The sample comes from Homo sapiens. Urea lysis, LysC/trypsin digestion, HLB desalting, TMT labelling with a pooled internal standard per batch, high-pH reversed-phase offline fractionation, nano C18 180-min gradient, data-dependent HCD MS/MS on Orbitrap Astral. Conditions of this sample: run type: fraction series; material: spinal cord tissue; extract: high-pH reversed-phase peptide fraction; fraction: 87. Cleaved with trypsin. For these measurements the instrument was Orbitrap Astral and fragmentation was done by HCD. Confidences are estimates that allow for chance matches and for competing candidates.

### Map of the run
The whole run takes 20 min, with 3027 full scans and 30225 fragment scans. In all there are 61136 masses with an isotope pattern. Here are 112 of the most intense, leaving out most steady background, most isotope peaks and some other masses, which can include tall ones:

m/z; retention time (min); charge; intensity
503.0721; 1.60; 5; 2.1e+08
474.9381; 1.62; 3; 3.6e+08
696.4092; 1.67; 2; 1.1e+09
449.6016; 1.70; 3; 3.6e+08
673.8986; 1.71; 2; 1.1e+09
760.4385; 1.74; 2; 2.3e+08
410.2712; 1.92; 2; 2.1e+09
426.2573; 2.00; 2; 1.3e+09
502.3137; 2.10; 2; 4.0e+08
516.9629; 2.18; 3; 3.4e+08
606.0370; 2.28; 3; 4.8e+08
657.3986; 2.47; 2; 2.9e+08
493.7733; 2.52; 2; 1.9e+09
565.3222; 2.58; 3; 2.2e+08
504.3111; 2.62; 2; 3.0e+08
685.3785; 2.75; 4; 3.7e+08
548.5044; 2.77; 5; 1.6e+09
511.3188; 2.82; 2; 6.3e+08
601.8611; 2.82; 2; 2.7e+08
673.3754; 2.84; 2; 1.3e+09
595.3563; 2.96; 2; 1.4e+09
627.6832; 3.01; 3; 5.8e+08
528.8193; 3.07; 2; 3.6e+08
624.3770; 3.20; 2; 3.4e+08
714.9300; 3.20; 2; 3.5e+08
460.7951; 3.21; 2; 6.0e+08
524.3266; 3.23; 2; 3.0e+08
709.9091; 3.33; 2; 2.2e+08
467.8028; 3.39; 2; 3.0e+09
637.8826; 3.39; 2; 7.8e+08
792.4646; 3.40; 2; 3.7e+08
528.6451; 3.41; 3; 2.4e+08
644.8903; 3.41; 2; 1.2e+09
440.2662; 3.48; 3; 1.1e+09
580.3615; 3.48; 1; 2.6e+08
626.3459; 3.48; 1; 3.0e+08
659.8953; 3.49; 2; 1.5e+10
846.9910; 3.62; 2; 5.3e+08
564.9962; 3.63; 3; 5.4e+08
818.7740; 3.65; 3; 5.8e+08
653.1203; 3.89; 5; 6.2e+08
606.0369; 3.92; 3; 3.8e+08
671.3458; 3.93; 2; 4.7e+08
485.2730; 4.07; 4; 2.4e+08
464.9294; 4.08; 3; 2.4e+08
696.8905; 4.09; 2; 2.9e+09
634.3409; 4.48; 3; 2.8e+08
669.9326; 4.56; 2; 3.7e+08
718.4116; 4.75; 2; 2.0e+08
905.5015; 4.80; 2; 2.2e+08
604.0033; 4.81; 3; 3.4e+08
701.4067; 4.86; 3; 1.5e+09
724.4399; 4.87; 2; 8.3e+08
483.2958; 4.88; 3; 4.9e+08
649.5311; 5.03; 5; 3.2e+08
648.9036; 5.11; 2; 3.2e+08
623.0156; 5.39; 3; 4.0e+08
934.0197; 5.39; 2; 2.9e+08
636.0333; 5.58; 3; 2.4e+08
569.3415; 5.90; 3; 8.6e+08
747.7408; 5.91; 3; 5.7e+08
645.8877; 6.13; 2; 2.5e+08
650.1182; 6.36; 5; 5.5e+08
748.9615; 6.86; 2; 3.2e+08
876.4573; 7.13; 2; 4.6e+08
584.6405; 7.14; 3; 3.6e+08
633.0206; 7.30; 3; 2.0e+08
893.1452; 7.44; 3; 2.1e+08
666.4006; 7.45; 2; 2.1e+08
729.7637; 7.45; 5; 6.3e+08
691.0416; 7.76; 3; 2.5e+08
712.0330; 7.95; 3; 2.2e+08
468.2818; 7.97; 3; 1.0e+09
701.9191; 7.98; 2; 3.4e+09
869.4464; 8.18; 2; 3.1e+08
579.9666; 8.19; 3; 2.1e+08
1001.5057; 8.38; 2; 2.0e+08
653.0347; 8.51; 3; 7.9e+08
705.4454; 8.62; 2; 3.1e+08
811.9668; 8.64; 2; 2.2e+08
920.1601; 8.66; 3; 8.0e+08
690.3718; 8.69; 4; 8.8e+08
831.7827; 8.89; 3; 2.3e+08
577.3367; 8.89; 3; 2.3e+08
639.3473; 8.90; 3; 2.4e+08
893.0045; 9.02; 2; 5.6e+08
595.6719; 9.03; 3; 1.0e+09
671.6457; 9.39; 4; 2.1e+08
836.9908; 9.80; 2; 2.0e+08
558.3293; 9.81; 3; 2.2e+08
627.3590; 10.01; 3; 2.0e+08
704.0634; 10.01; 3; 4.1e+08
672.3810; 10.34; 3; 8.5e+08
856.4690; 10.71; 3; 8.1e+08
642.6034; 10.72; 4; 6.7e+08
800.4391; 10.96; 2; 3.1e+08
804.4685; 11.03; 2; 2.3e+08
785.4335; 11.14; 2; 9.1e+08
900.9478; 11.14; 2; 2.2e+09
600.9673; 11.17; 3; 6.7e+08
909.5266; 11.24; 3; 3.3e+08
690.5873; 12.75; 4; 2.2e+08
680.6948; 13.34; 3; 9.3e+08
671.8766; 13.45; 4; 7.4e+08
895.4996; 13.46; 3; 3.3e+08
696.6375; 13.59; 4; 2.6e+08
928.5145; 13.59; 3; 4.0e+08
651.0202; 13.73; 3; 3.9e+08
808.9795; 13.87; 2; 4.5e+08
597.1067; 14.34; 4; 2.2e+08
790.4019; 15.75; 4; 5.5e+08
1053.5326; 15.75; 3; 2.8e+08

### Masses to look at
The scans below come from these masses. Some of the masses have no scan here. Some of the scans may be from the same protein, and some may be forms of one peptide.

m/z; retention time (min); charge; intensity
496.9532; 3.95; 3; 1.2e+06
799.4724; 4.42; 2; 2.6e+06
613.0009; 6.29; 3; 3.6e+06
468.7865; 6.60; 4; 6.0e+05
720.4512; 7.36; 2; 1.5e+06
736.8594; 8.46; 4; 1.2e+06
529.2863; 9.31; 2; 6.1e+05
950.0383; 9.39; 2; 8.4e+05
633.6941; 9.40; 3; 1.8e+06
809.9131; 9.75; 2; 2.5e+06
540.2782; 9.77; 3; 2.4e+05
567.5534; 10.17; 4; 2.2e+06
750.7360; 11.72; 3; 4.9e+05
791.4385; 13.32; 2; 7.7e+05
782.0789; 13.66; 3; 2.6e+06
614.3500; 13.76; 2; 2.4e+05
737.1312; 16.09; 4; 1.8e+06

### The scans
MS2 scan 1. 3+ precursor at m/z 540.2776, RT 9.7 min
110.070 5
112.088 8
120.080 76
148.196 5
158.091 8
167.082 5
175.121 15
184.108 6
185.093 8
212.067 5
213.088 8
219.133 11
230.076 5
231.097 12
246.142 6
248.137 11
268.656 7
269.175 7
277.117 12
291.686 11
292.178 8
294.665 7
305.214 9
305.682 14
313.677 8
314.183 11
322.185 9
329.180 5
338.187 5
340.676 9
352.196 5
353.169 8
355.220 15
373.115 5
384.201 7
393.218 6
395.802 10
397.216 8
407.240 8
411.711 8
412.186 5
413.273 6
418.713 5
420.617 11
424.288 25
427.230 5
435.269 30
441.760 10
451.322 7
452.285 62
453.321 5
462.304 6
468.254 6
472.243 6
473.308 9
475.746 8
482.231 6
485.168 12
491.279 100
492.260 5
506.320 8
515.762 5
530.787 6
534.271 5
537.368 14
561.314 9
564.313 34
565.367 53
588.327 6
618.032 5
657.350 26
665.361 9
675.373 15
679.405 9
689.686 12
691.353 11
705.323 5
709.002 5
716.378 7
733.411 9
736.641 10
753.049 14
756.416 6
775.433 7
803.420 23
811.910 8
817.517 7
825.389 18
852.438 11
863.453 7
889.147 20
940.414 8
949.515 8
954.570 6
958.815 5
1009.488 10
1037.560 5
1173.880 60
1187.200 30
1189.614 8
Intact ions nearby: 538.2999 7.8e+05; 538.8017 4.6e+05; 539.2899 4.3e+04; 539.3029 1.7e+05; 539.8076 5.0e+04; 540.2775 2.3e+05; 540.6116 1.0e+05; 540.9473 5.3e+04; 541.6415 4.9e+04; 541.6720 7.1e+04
Hits:
1) [TMTpro]-FINDC[Carbamidomethyl]TELFR - confident
Source protein: E3 UFM1-protein ligase 1 (UFL1, O94874)
Interpreted peaks: immonium R-NH3 at 112.088, immonium F at 120.080, y1-NH3 at 158.091, y1 at 175.121, tag ion at 305.214, y2 at 322.185, a1 at 424.288, y3 at 435.269, b1 at 452.285, prec-H2O^3 at 534.271, a2 at 537.368, y4 at 564.313, b2 at 565.367, y5 at 665.361, b3 at 679.405, y6 at 825.389, y7 at 940.414

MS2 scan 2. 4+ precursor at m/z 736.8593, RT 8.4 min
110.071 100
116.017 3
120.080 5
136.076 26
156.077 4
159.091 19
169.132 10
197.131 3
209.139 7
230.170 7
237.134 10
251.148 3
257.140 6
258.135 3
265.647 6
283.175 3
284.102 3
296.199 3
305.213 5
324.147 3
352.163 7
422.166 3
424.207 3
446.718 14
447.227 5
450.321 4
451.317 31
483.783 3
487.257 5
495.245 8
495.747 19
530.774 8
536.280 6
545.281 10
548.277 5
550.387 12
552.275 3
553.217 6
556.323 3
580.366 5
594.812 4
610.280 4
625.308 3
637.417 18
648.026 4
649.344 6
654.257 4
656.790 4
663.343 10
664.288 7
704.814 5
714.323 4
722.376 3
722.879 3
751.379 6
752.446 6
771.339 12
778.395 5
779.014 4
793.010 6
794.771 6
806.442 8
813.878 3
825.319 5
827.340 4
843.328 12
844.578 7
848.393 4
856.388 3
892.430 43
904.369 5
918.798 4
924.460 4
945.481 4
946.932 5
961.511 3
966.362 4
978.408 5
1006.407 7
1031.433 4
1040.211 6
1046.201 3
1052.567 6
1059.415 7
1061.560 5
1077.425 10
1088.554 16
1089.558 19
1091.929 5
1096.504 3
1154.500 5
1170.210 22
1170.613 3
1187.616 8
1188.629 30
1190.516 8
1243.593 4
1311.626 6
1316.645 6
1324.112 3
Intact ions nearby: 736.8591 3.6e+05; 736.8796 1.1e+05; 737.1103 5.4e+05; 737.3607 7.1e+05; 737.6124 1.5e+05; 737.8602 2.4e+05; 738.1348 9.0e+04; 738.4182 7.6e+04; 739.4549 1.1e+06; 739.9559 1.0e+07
Hits: no reliable match

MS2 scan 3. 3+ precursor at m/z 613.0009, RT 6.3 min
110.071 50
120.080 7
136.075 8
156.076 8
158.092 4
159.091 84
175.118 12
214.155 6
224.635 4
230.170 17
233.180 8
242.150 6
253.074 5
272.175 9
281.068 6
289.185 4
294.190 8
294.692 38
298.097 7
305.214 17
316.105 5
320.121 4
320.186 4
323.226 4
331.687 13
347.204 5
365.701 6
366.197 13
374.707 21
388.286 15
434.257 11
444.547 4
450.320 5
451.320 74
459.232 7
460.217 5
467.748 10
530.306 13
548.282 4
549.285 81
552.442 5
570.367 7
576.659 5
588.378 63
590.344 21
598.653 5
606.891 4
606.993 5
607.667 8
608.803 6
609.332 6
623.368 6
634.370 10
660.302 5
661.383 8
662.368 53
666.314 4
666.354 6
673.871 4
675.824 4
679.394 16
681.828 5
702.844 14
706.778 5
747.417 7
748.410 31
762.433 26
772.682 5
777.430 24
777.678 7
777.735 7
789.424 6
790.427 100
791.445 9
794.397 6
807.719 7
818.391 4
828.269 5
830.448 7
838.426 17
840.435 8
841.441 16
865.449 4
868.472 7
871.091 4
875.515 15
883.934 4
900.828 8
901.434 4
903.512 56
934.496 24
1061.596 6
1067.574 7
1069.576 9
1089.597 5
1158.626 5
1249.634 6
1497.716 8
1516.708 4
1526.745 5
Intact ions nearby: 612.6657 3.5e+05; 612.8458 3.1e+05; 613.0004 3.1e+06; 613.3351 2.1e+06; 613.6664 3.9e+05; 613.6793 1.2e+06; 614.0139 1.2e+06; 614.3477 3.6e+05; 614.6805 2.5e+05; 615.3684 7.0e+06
Hits:
1) [TMTpro]-EDLQLWC[Carbamidomethyl]HK[TMTpro] - confident
Source protein: Lysocardiolipin acyltransferase 1 (LCLAT1, Q6UWP7)
Interpreted peaks: immonium H at 110.071, immonium W at 159.091, int LQ-CO at 214.155, int LQ at 242.150, y2^2 at 294.692, int C[Carbamidomethyl]H at 298.097, tag ion at 305.214, y3-NH3^2 at 366.197, y3^2 at 374.707, b1 at 434.257, y1 at 451.320, y4-NH3^2 at 459.232, y4^2 at 467.748, b2 at 549.285, y2-H2O at 570.367, y2 at 588.378, prec-H2O^3 at 606.993, a3 at 634.370, b3 at 662.368, y3 at 748.410, a4 at 762.433, b4 at 790.427, a5 at 875.515, b5 at 903.512, y4 at 934.496, a6 at 1061.596, b6 at 1089.597

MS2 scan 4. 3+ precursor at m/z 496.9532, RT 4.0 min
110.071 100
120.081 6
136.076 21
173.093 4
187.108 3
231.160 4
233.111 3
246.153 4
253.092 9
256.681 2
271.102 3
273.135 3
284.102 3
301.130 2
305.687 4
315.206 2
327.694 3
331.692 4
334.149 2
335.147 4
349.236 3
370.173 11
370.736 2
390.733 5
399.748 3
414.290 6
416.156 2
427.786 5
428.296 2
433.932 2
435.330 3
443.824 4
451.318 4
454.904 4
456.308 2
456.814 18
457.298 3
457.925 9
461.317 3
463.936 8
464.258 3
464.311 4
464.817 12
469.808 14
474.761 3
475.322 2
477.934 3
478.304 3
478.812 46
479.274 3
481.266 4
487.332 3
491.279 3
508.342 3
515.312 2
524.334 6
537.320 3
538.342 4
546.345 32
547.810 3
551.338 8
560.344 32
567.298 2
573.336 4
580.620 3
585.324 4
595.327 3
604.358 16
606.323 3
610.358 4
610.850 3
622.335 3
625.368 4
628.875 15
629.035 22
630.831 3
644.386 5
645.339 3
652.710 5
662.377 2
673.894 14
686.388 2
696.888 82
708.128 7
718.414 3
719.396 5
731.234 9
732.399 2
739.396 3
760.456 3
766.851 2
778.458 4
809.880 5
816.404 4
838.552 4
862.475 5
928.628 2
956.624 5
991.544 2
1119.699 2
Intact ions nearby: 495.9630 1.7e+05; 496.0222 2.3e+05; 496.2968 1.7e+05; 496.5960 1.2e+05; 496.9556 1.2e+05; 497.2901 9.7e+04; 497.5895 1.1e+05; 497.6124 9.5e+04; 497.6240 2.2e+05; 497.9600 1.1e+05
Hits:
1) [TMTpro]-RPAILTYHDV - fairly confident
Source protein: Protein NDRG2 (NDRG2, Q9UN36) (or a close relative)
Interpreted peaks: immonium H at 110.071, immonium Y at 136.076, b1^2 at 231.160, y2 at 233.111, b3^2 at 315.206, y3 at 370.173, int YHD at 416.156, b5^2 at 428.296, b1 at 461.317, b6-H2O^2 at 469.808, b6^2 at 478.812, prec-NH3^3 at 491.279, b7-H2O^2 at 551.338, b7^2 at 560.344, b8^2 at 628.875, b9^2 at 686.388, b5-NH3 at 838.552, a6 at 928.628, b6 at 956.624, b7 at 1119.699

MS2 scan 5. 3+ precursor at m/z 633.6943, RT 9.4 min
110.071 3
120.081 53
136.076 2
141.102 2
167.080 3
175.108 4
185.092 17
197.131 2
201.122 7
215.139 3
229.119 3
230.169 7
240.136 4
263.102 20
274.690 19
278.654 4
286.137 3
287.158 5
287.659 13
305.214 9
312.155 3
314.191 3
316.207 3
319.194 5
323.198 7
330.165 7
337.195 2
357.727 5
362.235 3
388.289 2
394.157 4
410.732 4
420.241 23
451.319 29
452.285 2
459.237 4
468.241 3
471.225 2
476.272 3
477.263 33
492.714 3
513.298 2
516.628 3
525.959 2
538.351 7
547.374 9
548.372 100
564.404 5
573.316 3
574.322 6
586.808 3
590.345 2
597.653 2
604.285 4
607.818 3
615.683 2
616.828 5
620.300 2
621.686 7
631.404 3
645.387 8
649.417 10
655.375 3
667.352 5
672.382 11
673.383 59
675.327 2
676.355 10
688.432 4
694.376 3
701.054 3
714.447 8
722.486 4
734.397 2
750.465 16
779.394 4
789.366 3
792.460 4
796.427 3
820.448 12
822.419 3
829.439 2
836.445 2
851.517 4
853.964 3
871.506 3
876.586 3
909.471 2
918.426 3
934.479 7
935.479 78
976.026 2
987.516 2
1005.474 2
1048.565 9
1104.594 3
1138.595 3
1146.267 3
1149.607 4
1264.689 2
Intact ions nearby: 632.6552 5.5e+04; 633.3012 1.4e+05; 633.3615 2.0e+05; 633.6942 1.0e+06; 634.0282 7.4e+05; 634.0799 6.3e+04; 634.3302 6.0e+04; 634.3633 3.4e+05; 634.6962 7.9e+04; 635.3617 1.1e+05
Hits:
1) [TMTpro]-DGPVFDLTTTPK[TMTpro] - confident
Source protein: Dihydropyrimidinase-related protein 3 (DPYSL3, Q14195)
Interpreted peaks: immonium F at 120.081, int DL-CO at 201.122, int LT at 215.139, int DL at 229.119, int FD at 263.102, y2^2 at 274.690, tag ion at 305.214, int DLT-H2O at 312.155, y3-H2O^2 at 316.207, int DLT at 330.165, b1 at 420.241, y1 at 451.319, b2 at 477.263, y2 at 548.372, b3 at 574.322, y3-H2O at 631.404, a4 at 645.387, y3 at 649.417, b4-H2O at 655.375, b4 at 673.383, y4 at 750.465, a5 at 792.460, b5 at 820.448, y5 at 851.517, b6 at 935.479, b7 at 1048.565, b8 at 1149.607

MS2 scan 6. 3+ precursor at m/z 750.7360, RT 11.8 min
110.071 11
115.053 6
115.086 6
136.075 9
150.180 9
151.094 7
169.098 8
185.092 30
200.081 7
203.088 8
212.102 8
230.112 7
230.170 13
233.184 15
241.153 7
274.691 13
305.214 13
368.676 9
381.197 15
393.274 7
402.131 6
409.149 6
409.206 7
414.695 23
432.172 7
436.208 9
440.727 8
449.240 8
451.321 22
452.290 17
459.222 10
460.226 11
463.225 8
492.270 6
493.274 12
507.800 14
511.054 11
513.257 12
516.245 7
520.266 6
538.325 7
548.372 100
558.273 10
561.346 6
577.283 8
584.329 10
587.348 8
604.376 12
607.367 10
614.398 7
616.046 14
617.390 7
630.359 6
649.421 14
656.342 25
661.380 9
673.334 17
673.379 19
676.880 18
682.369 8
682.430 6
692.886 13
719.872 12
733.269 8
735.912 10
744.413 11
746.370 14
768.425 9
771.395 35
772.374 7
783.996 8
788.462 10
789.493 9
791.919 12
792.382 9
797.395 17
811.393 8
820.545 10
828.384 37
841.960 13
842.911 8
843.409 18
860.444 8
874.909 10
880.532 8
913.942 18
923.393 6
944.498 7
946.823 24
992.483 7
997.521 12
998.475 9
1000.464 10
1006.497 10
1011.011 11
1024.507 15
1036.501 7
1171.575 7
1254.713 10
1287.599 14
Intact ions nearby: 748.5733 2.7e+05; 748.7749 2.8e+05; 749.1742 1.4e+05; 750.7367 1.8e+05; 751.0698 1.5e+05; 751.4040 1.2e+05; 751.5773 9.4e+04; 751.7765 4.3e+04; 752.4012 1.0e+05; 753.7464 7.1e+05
Against scan 5, the neutral mass is about 351.13 Da heavier. Shared peaks include scan 5's y1, y2, y2^2 and y3. Moved by the same mass: scan 5's b2 to 828.384 (b5 here), b4 to 1024.507 (b7 here), b5 to 1171.575 (b8 here).
Hits:
1) [TMTpro]-GMYDGPVFDLTTTPK[TMTpro] - confident
Source protein: Dihydropyrimidinase-related protein 3 (DPYSL3, Q14195)
Interpreted peaks: immonium Y at 136.075, y2^2 at 274.691, tag ion at 305.214, y1 at 451.321, int PVFD at 459.222, b2 at 493.274, y2 at 548.372, y3 at 649.421, b3 at 656.342, b5 at 828.384, b7-H2O at 1006.497, b7 at 1024.507, b8 at 1171.575

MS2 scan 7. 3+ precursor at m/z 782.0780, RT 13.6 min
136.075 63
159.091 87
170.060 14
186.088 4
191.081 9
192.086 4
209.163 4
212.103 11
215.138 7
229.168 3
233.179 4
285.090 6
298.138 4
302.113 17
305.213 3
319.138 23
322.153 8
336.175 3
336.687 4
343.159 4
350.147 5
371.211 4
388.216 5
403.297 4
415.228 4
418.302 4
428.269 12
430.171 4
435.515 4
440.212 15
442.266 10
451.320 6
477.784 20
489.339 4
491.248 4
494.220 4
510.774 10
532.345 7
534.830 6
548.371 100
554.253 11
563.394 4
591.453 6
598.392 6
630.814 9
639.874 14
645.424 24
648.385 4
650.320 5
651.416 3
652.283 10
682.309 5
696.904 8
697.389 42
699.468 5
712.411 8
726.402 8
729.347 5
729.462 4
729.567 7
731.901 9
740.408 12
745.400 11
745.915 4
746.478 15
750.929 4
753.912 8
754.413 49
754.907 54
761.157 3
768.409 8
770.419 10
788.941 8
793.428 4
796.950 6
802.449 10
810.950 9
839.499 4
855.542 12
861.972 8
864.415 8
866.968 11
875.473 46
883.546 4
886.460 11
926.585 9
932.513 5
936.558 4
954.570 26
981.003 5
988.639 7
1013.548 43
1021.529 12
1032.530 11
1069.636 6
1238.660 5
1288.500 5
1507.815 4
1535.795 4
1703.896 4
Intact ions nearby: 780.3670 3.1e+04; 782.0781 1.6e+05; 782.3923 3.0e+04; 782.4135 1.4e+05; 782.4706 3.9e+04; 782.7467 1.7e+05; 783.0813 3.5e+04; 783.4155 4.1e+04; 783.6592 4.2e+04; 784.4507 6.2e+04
Hits:
1) [TMTpro]-NIITHAPNLDNIELYWN - confident
Source protein: Protein NDRG2 (NDRG2, Q9UN36)
Interpreted peaks: immonium Y at 136.075, immonium W at 159.091, int PN at 212.103, int IT at 215.138, y2-NH3 at 302.113, tag ion at 305.213, y2 at 319.138, int YW-CO at 322.153, int NLD at 343.159, int YW at 350.147, int PNLD at 440.212, b5^2 at 442.266, b6^2 at 477.784, b2 at 532.345, int PNLDN at 554.253, b9^2 at 639.874, b3 at 645.424, b10^2 at 697.389, b11-H2O^2 at 745.400, b4 at 746.478, b11^2 at 754.413, b12-NH3^2 at 802.449, b12^2 at 810.950, b13-NH3^2 at 866.968, b13^2 at 875.473, b5 at 883.546, b6-H2O at 936.558, b6 at 954.570, b15^2 at 1013.548, b11 at 1507.815

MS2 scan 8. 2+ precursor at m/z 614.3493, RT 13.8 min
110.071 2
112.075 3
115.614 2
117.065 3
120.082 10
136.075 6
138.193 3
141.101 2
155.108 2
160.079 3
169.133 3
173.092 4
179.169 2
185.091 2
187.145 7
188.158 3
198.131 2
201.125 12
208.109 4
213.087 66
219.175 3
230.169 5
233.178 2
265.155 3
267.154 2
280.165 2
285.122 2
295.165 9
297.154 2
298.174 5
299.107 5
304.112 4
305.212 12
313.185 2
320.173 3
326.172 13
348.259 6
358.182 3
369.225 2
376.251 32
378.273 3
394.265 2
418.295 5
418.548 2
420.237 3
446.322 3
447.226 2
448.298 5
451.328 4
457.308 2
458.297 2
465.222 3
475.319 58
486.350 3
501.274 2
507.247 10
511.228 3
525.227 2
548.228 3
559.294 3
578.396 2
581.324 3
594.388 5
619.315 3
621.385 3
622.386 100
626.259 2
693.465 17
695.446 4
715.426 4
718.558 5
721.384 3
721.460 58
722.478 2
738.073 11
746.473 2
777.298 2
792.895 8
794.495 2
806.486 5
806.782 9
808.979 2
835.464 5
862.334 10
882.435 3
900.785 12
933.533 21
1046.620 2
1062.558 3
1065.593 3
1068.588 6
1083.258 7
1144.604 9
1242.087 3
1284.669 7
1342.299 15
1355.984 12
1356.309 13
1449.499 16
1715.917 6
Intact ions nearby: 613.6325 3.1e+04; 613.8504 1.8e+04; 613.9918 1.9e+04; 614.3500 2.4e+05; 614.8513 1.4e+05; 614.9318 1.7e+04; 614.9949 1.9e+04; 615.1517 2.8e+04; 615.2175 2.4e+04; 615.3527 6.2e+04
Hits:
1) [TMTpro]-AVFVPDIY - fairly confident
Source protein: E3 UFM1-protein ligase 1 (UFL1, O94874)
Interpreted peaks: immonium F at 120.082, immonium Y at 136.075, int PD-CO at 185.091, int PD at 213.087, y2 at 295.165, tag ion at 305.212, int PDI at 326.172, a1 at 348.259, b1 at 376.251, b2-H2O at 457.308, b2 at 475.319, y4 at 507.247, a3 at 594.388, b3 at 622.386, a4 at 693.465, b4 at 721.460, b6 at 933.533, b7 at 1046.620

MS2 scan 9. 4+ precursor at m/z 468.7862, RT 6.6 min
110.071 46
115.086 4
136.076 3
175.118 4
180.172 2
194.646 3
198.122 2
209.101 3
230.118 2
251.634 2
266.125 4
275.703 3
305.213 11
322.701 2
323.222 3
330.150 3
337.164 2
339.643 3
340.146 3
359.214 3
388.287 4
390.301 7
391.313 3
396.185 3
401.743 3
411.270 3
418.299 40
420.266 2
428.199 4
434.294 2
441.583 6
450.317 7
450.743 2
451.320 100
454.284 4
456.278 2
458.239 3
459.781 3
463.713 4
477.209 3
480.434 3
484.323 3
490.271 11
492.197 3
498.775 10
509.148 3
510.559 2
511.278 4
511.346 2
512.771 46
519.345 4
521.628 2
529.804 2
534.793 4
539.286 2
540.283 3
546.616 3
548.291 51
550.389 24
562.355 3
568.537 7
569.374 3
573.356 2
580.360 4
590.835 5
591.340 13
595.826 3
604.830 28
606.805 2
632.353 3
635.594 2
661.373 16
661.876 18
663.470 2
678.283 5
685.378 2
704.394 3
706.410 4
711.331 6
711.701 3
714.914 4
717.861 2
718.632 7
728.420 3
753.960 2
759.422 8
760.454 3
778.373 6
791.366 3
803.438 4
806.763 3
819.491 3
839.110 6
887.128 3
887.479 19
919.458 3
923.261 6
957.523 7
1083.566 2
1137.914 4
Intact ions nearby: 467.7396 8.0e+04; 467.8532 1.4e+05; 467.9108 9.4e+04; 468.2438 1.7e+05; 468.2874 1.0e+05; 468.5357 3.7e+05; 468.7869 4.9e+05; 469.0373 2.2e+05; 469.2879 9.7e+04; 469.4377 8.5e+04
Hits:
1) [TMTpro]-IPEDQHALLVK[TMTpro] with an M+1 precursor - confident
Source protein: E3 UFM1-protein ligase 1 (UFL1, O94874)
Interpreted peaks: immonium H at 110.071, int HA at 209.101, int QH at 266.125, tag ion at 305.213, int QHA at 337.164, a1 at 390.301, b1 at 418.299, y1-NH3 at 434.294, y1 at 451.320, y6-NH3^2 at 484.323, b6^2 at 512.771, b7-H2O^2 at 539.286, b7^2 at 548.291, y2 at 550.389, b8-H2O^2 at 595.826, b8^2 at 604.830, b9^2 at 661.373, b9^2 isotope at 661.876, y3 at 663.470, int PEDQHA at 678.283, b4 at 759.422, b5 at 887.479

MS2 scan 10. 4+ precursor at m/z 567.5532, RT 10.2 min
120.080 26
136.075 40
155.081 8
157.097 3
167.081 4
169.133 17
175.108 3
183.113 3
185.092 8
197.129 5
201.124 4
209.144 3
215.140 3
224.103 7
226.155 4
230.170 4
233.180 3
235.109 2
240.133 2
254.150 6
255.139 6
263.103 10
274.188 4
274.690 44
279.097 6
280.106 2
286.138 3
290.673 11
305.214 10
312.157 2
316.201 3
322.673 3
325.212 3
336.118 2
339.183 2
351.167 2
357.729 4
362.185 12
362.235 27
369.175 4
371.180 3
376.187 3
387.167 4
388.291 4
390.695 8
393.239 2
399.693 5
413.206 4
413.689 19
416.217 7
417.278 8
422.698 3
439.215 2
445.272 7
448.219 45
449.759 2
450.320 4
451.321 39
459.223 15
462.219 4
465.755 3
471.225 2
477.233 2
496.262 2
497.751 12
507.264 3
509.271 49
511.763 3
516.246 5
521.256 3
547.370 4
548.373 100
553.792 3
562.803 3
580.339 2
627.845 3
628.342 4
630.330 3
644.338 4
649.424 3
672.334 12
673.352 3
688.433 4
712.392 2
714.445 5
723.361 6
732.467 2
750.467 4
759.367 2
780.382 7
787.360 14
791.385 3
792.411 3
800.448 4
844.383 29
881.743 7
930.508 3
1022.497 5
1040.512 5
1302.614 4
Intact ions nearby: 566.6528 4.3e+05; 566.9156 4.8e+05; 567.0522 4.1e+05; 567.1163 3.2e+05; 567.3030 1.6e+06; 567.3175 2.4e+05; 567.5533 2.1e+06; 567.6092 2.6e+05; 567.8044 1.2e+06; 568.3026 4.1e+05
Hits:
1) [TMTpro]-GM[Oxidation]YDGPVFDLTTTPK[TMTpro] with an M+1 precursor - confident
Source protein: Dihydropyrimidinase-related protein 3 (DPYSL3, Q14195)
Interpreted peaks: immonium F at 120.080, immonium Y at 136.075, int GP at 155.081, int PV-CO at 169.133, int PV at 197.129, int LT at 215.140, int FD-CO at 235.109, int GPV at 254.150, int FD at 263.103, y2^2 at 274.690, int YD at 279.097, tag ion at 305.214, y3^2 at 325.212, int YDG at 336.118, b1 at 362.235, int DGPV at 369.175, int FDL at 376.187, b2-CH4SO at 445.272, y1 at 451.321, int PVFD at 459.223, int FDLT at 477.233, b2 at 509.271, y2 at 548.373, prec-H2O^4 at 562.803, a3 at 644.338, y3 at 649.424, b3 at 672.334, int PVFDLT at 673.352, b4-CH4SO at 723.361, y4 at 750.467, a4 at 759.367, b5-CH4SO at 780.382, b4 at 787.360, b5 at 844.383, b7-H2O at 1022.497, b7 at 1040.512

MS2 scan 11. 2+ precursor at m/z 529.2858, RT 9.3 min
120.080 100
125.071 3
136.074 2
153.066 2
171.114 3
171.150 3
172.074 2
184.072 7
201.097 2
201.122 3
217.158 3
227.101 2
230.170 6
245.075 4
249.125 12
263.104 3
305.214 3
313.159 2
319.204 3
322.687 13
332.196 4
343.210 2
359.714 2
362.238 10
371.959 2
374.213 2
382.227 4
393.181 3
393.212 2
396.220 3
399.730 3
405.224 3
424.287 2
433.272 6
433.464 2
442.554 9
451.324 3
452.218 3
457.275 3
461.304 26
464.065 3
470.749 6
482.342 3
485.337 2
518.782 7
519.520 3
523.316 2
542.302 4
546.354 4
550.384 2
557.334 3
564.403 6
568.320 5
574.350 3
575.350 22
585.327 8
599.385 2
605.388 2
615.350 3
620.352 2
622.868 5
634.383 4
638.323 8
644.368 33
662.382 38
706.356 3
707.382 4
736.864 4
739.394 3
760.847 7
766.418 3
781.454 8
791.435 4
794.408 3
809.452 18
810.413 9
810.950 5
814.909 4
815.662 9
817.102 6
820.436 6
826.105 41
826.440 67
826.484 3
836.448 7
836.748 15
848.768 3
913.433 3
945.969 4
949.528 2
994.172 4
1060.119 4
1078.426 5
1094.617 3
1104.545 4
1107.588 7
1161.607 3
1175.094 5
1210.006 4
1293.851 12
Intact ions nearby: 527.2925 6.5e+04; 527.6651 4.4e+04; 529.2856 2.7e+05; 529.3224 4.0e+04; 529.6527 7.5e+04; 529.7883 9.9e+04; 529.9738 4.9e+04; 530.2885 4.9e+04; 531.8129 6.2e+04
Hits:
1) [TMTpro]-GVNSFMV - fairly confident
Source protein: Dihydropyrimidinase-related protein 3 (DPYSL3, Q14195)
Interpreted peaks: immonium F at 120.080, y2 at 249.125, tag ion at 305.214, b1 at 362.238, b2 at 461.304, b3-H2O at 557.334, b3 at 575.350, a4 at 634.383, b4-H2O at 644.368, b4 at 662.382, a5 at 781.454, b5-H2O at 791.435, b5 at 809.452

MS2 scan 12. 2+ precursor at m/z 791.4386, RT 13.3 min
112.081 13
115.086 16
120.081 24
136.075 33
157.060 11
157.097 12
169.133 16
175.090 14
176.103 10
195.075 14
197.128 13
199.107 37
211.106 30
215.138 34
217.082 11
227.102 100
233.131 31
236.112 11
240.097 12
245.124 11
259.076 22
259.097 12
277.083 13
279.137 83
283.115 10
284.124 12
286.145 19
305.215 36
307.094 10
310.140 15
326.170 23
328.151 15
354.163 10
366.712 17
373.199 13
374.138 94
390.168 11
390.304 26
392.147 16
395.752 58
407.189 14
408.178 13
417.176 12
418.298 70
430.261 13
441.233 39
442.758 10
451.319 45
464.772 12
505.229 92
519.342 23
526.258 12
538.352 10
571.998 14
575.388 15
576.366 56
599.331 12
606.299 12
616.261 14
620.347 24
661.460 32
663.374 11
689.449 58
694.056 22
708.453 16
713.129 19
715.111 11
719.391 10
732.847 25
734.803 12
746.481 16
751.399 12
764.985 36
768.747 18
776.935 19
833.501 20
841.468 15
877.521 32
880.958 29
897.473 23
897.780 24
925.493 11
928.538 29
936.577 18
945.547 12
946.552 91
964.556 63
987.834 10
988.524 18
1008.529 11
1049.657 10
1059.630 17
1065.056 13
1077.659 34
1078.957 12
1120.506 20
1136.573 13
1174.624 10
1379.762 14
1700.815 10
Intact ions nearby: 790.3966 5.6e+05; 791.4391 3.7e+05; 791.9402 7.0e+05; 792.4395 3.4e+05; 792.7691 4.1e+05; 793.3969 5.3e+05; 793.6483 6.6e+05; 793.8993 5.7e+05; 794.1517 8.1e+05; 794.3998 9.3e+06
Hits:
1) [TMTpro]-LTGLTSSIPEM[Oxidation]I - confident
Source protein: Protein NDRG2 (NDRG2, Q9UN36)
Interpreted peaks: y2-CH4SO at 215.138, y2 at 279.137, tag ion at 305.215, int PEM[Oxidation] at 374.138, y3-H2O at 390.168, a1 at 390.304, y3 at 408.178, b1 at 418.298, y4-CH4SO at 441.233, y4 at 505.229, b2 at 519.342, b3 at 576.366, b4 at 689.449, b6 at 877.521, b7-H2O at 946.552, b7 at 964.556, b8-H2O at 1059.630, b8 at 1077.659

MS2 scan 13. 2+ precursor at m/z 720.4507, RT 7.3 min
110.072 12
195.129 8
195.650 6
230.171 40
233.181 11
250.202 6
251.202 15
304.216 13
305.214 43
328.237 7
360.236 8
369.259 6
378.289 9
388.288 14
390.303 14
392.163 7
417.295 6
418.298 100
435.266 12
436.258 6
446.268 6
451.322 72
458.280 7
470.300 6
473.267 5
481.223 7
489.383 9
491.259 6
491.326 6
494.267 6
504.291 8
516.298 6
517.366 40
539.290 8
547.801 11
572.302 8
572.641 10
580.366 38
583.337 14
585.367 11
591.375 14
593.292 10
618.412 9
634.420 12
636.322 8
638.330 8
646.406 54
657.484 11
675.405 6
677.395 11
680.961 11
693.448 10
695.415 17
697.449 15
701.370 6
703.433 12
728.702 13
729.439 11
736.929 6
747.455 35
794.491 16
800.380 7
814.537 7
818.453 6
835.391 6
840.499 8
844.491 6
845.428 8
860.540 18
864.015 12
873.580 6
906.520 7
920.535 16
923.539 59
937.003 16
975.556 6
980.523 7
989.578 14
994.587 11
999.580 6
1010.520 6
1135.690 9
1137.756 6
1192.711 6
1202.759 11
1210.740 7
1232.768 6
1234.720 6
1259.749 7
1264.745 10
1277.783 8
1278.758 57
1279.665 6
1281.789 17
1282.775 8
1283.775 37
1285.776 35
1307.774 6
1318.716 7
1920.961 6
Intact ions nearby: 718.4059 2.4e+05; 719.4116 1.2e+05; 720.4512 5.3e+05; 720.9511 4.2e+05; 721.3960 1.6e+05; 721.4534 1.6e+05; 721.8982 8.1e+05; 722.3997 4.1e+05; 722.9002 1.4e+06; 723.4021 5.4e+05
Hits:
1) [TMTpro]-IVETIEK[TMTpro] - tentative
2) [TMTpro]-LVETLEK[TMTpro] - tentative
Source protein: Ankyrin repeat and SOCS box protein 14 (ASB14, A6NK59) (or a close relative)
Interpreted peaks (best match): tag ion at 305.214, a1 at 390.303, b1 at 418.298, y1 at 451.322, b2 at 517.366, y2 at 580.366, a3 at 618.412, b3 at 646.406, y3 at 693.448, b4-H2O at 729.439, b4 at 747.455, y4 at 794.491, b5 at 860.540, y5-NH3 at 906.520, y5 at 923.539, b6 at 989.578

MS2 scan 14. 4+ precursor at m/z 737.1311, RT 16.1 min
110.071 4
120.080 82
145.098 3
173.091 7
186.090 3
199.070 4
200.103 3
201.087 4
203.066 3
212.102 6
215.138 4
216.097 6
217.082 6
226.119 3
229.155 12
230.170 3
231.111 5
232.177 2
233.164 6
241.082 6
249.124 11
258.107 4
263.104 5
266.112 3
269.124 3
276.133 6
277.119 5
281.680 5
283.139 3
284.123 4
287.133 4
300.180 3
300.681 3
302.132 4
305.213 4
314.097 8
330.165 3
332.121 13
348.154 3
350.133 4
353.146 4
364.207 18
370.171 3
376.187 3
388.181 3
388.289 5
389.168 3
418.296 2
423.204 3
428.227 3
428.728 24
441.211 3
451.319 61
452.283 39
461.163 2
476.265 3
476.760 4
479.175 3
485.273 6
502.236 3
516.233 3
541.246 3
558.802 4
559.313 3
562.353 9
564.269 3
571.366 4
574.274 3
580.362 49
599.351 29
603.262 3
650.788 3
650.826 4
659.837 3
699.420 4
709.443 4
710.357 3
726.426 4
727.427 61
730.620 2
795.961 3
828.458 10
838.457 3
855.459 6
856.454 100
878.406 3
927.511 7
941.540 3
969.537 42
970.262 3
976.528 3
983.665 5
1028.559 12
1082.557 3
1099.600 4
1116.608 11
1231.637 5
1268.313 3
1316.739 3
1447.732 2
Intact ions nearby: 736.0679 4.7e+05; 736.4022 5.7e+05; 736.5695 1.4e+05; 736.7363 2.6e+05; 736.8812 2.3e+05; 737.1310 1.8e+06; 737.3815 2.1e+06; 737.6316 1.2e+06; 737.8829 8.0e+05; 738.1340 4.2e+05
Hits:
1) [TMTpro]-FFQELFDSELASQATAEFEK[TMTpro] - confident
Source protein: Peroxisomal biogenesis factor 19 (PEX19, P40855)
Interpreted peaks: immonium F at 120.080, int AT-CO at 145.098, int AT at 173.091, int SE-H2O at 199.070, int QA at 200.103, int AE at 201.087, int DS at 203.066, int SQ at 216.097, int SE at 217.082, int EF-CO at 249.124, int QE at 258.107, int FD at 263.104, int ASQ-H2O at 269.124, int FQ at 276.133, int EF at 277.119, y2-H2O^2 at 281.680, int TAE-H2O at 284.123, int ASQ at 287.133, int TAE at 302.132, tag ion at 305.213, int SEL at 330.165, int FDS-H2O at 332.121, int AEF at 348.154, int FDS at 350.133, int LFD at 376.187, int SQAT at 388.181, y1 at 451.319, b1 at 452.283, int FDSE at 479.175, y2-H2O at 562.353, y2 at 580.362, b2 at 599.351, a3 at 699.420, y3 at 727.427, a4 at 828.458, b4 at 856.454, y5 at 927.511, a5 at 941.540, b5 at 969.537, y6 at 1028.559, y7-NH3 at 1082.557, y7 at 1099.600, b6 at 1116.608, b7 at 1231.637

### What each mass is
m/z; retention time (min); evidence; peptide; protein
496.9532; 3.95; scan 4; [TMTpro]-RPAILTYHDV; NDRG2 (or a close relative)
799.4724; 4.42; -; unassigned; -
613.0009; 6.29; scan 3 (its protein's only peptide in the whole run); [TMTpro]-EDLQLWC[Carbamidomethyl]HK[TMTpro]; LCLAT1 (rests on one peptide)
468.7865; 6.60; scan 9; [TMTpro]-IPEDQHALLVK[TMTpro] with an M+1 precursor; UFL1
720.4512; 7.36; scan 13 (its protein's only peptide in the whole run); [TMTpro]-IVETIEK[TMTpro] (I or L uncertain); ASB14 (or a close relative) (rests on one peptide)
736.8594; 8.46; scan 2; unassigned; -
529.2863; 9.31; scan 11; [TMTpro]-GVNSFMV; DPYSL3
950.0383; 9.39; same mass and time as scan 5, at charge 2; [TMTpro]-DGPVFDLTTTPK[TMTpro]; DPYSL3
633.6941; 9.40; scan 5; [TMTpro]-DGPVFDLTTTPK[TMTpro]; DPYSL3
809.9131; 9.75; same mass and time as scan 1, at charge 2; [TMTpro]-FINDC[Carbamidomethyl]TELFR; UFL1
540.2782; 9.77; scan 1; [TMTpro]-FINDC[Carbamidomethyl]TELFR; UFL1
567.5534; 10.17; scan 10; [TMTpro]-GM[Oxidation]YDGPVFDLTTTPK[TMTpro] with an M+1 precursor; DPYSL3
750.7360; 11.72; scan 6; [TMTpro]-GMYDGPVFDLTTTPK[TMTpro]; DPYSL3
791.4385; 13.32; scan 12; [TMTpro]-LTGLTSSIPEM[Oxidation]I; NDRG2
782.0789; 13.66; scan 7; [TMTpro]-NIITHAPNLDNIELYWN; NDRG2
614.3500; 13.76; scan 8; [TMTpro]-AVFVPDIY; UFL1
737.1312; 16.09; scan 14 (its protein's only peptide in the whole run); [TMTpro]-FFQELFDSELASQATAEFEK[TMTpro]; PEX19 (rests on one peptide)

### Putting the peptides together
- Scans 1, 8 and 9: 3 peptides of E3 UFM1-protein ligase 1 (UFL1, O94874). These scans cover residues 242-249, 368-377 and 720-730 of its 794 residues.
- Scans 4, 7 and 12: 3 peptides of Protein NDRG2 (NDRG2, Q9UN36). These scans cover residues 62-71, 186-197 and 219-235 of its 371 residues. 1 of the peptides could also come from a close relative.
- Scans 5, 6, 10 and 11: 3 peptides of Dihydropyrimidinase-related protein 3 (DPYSL3, Q14195). These scans cover residues 160-166 and 497-511 of its 570 residues.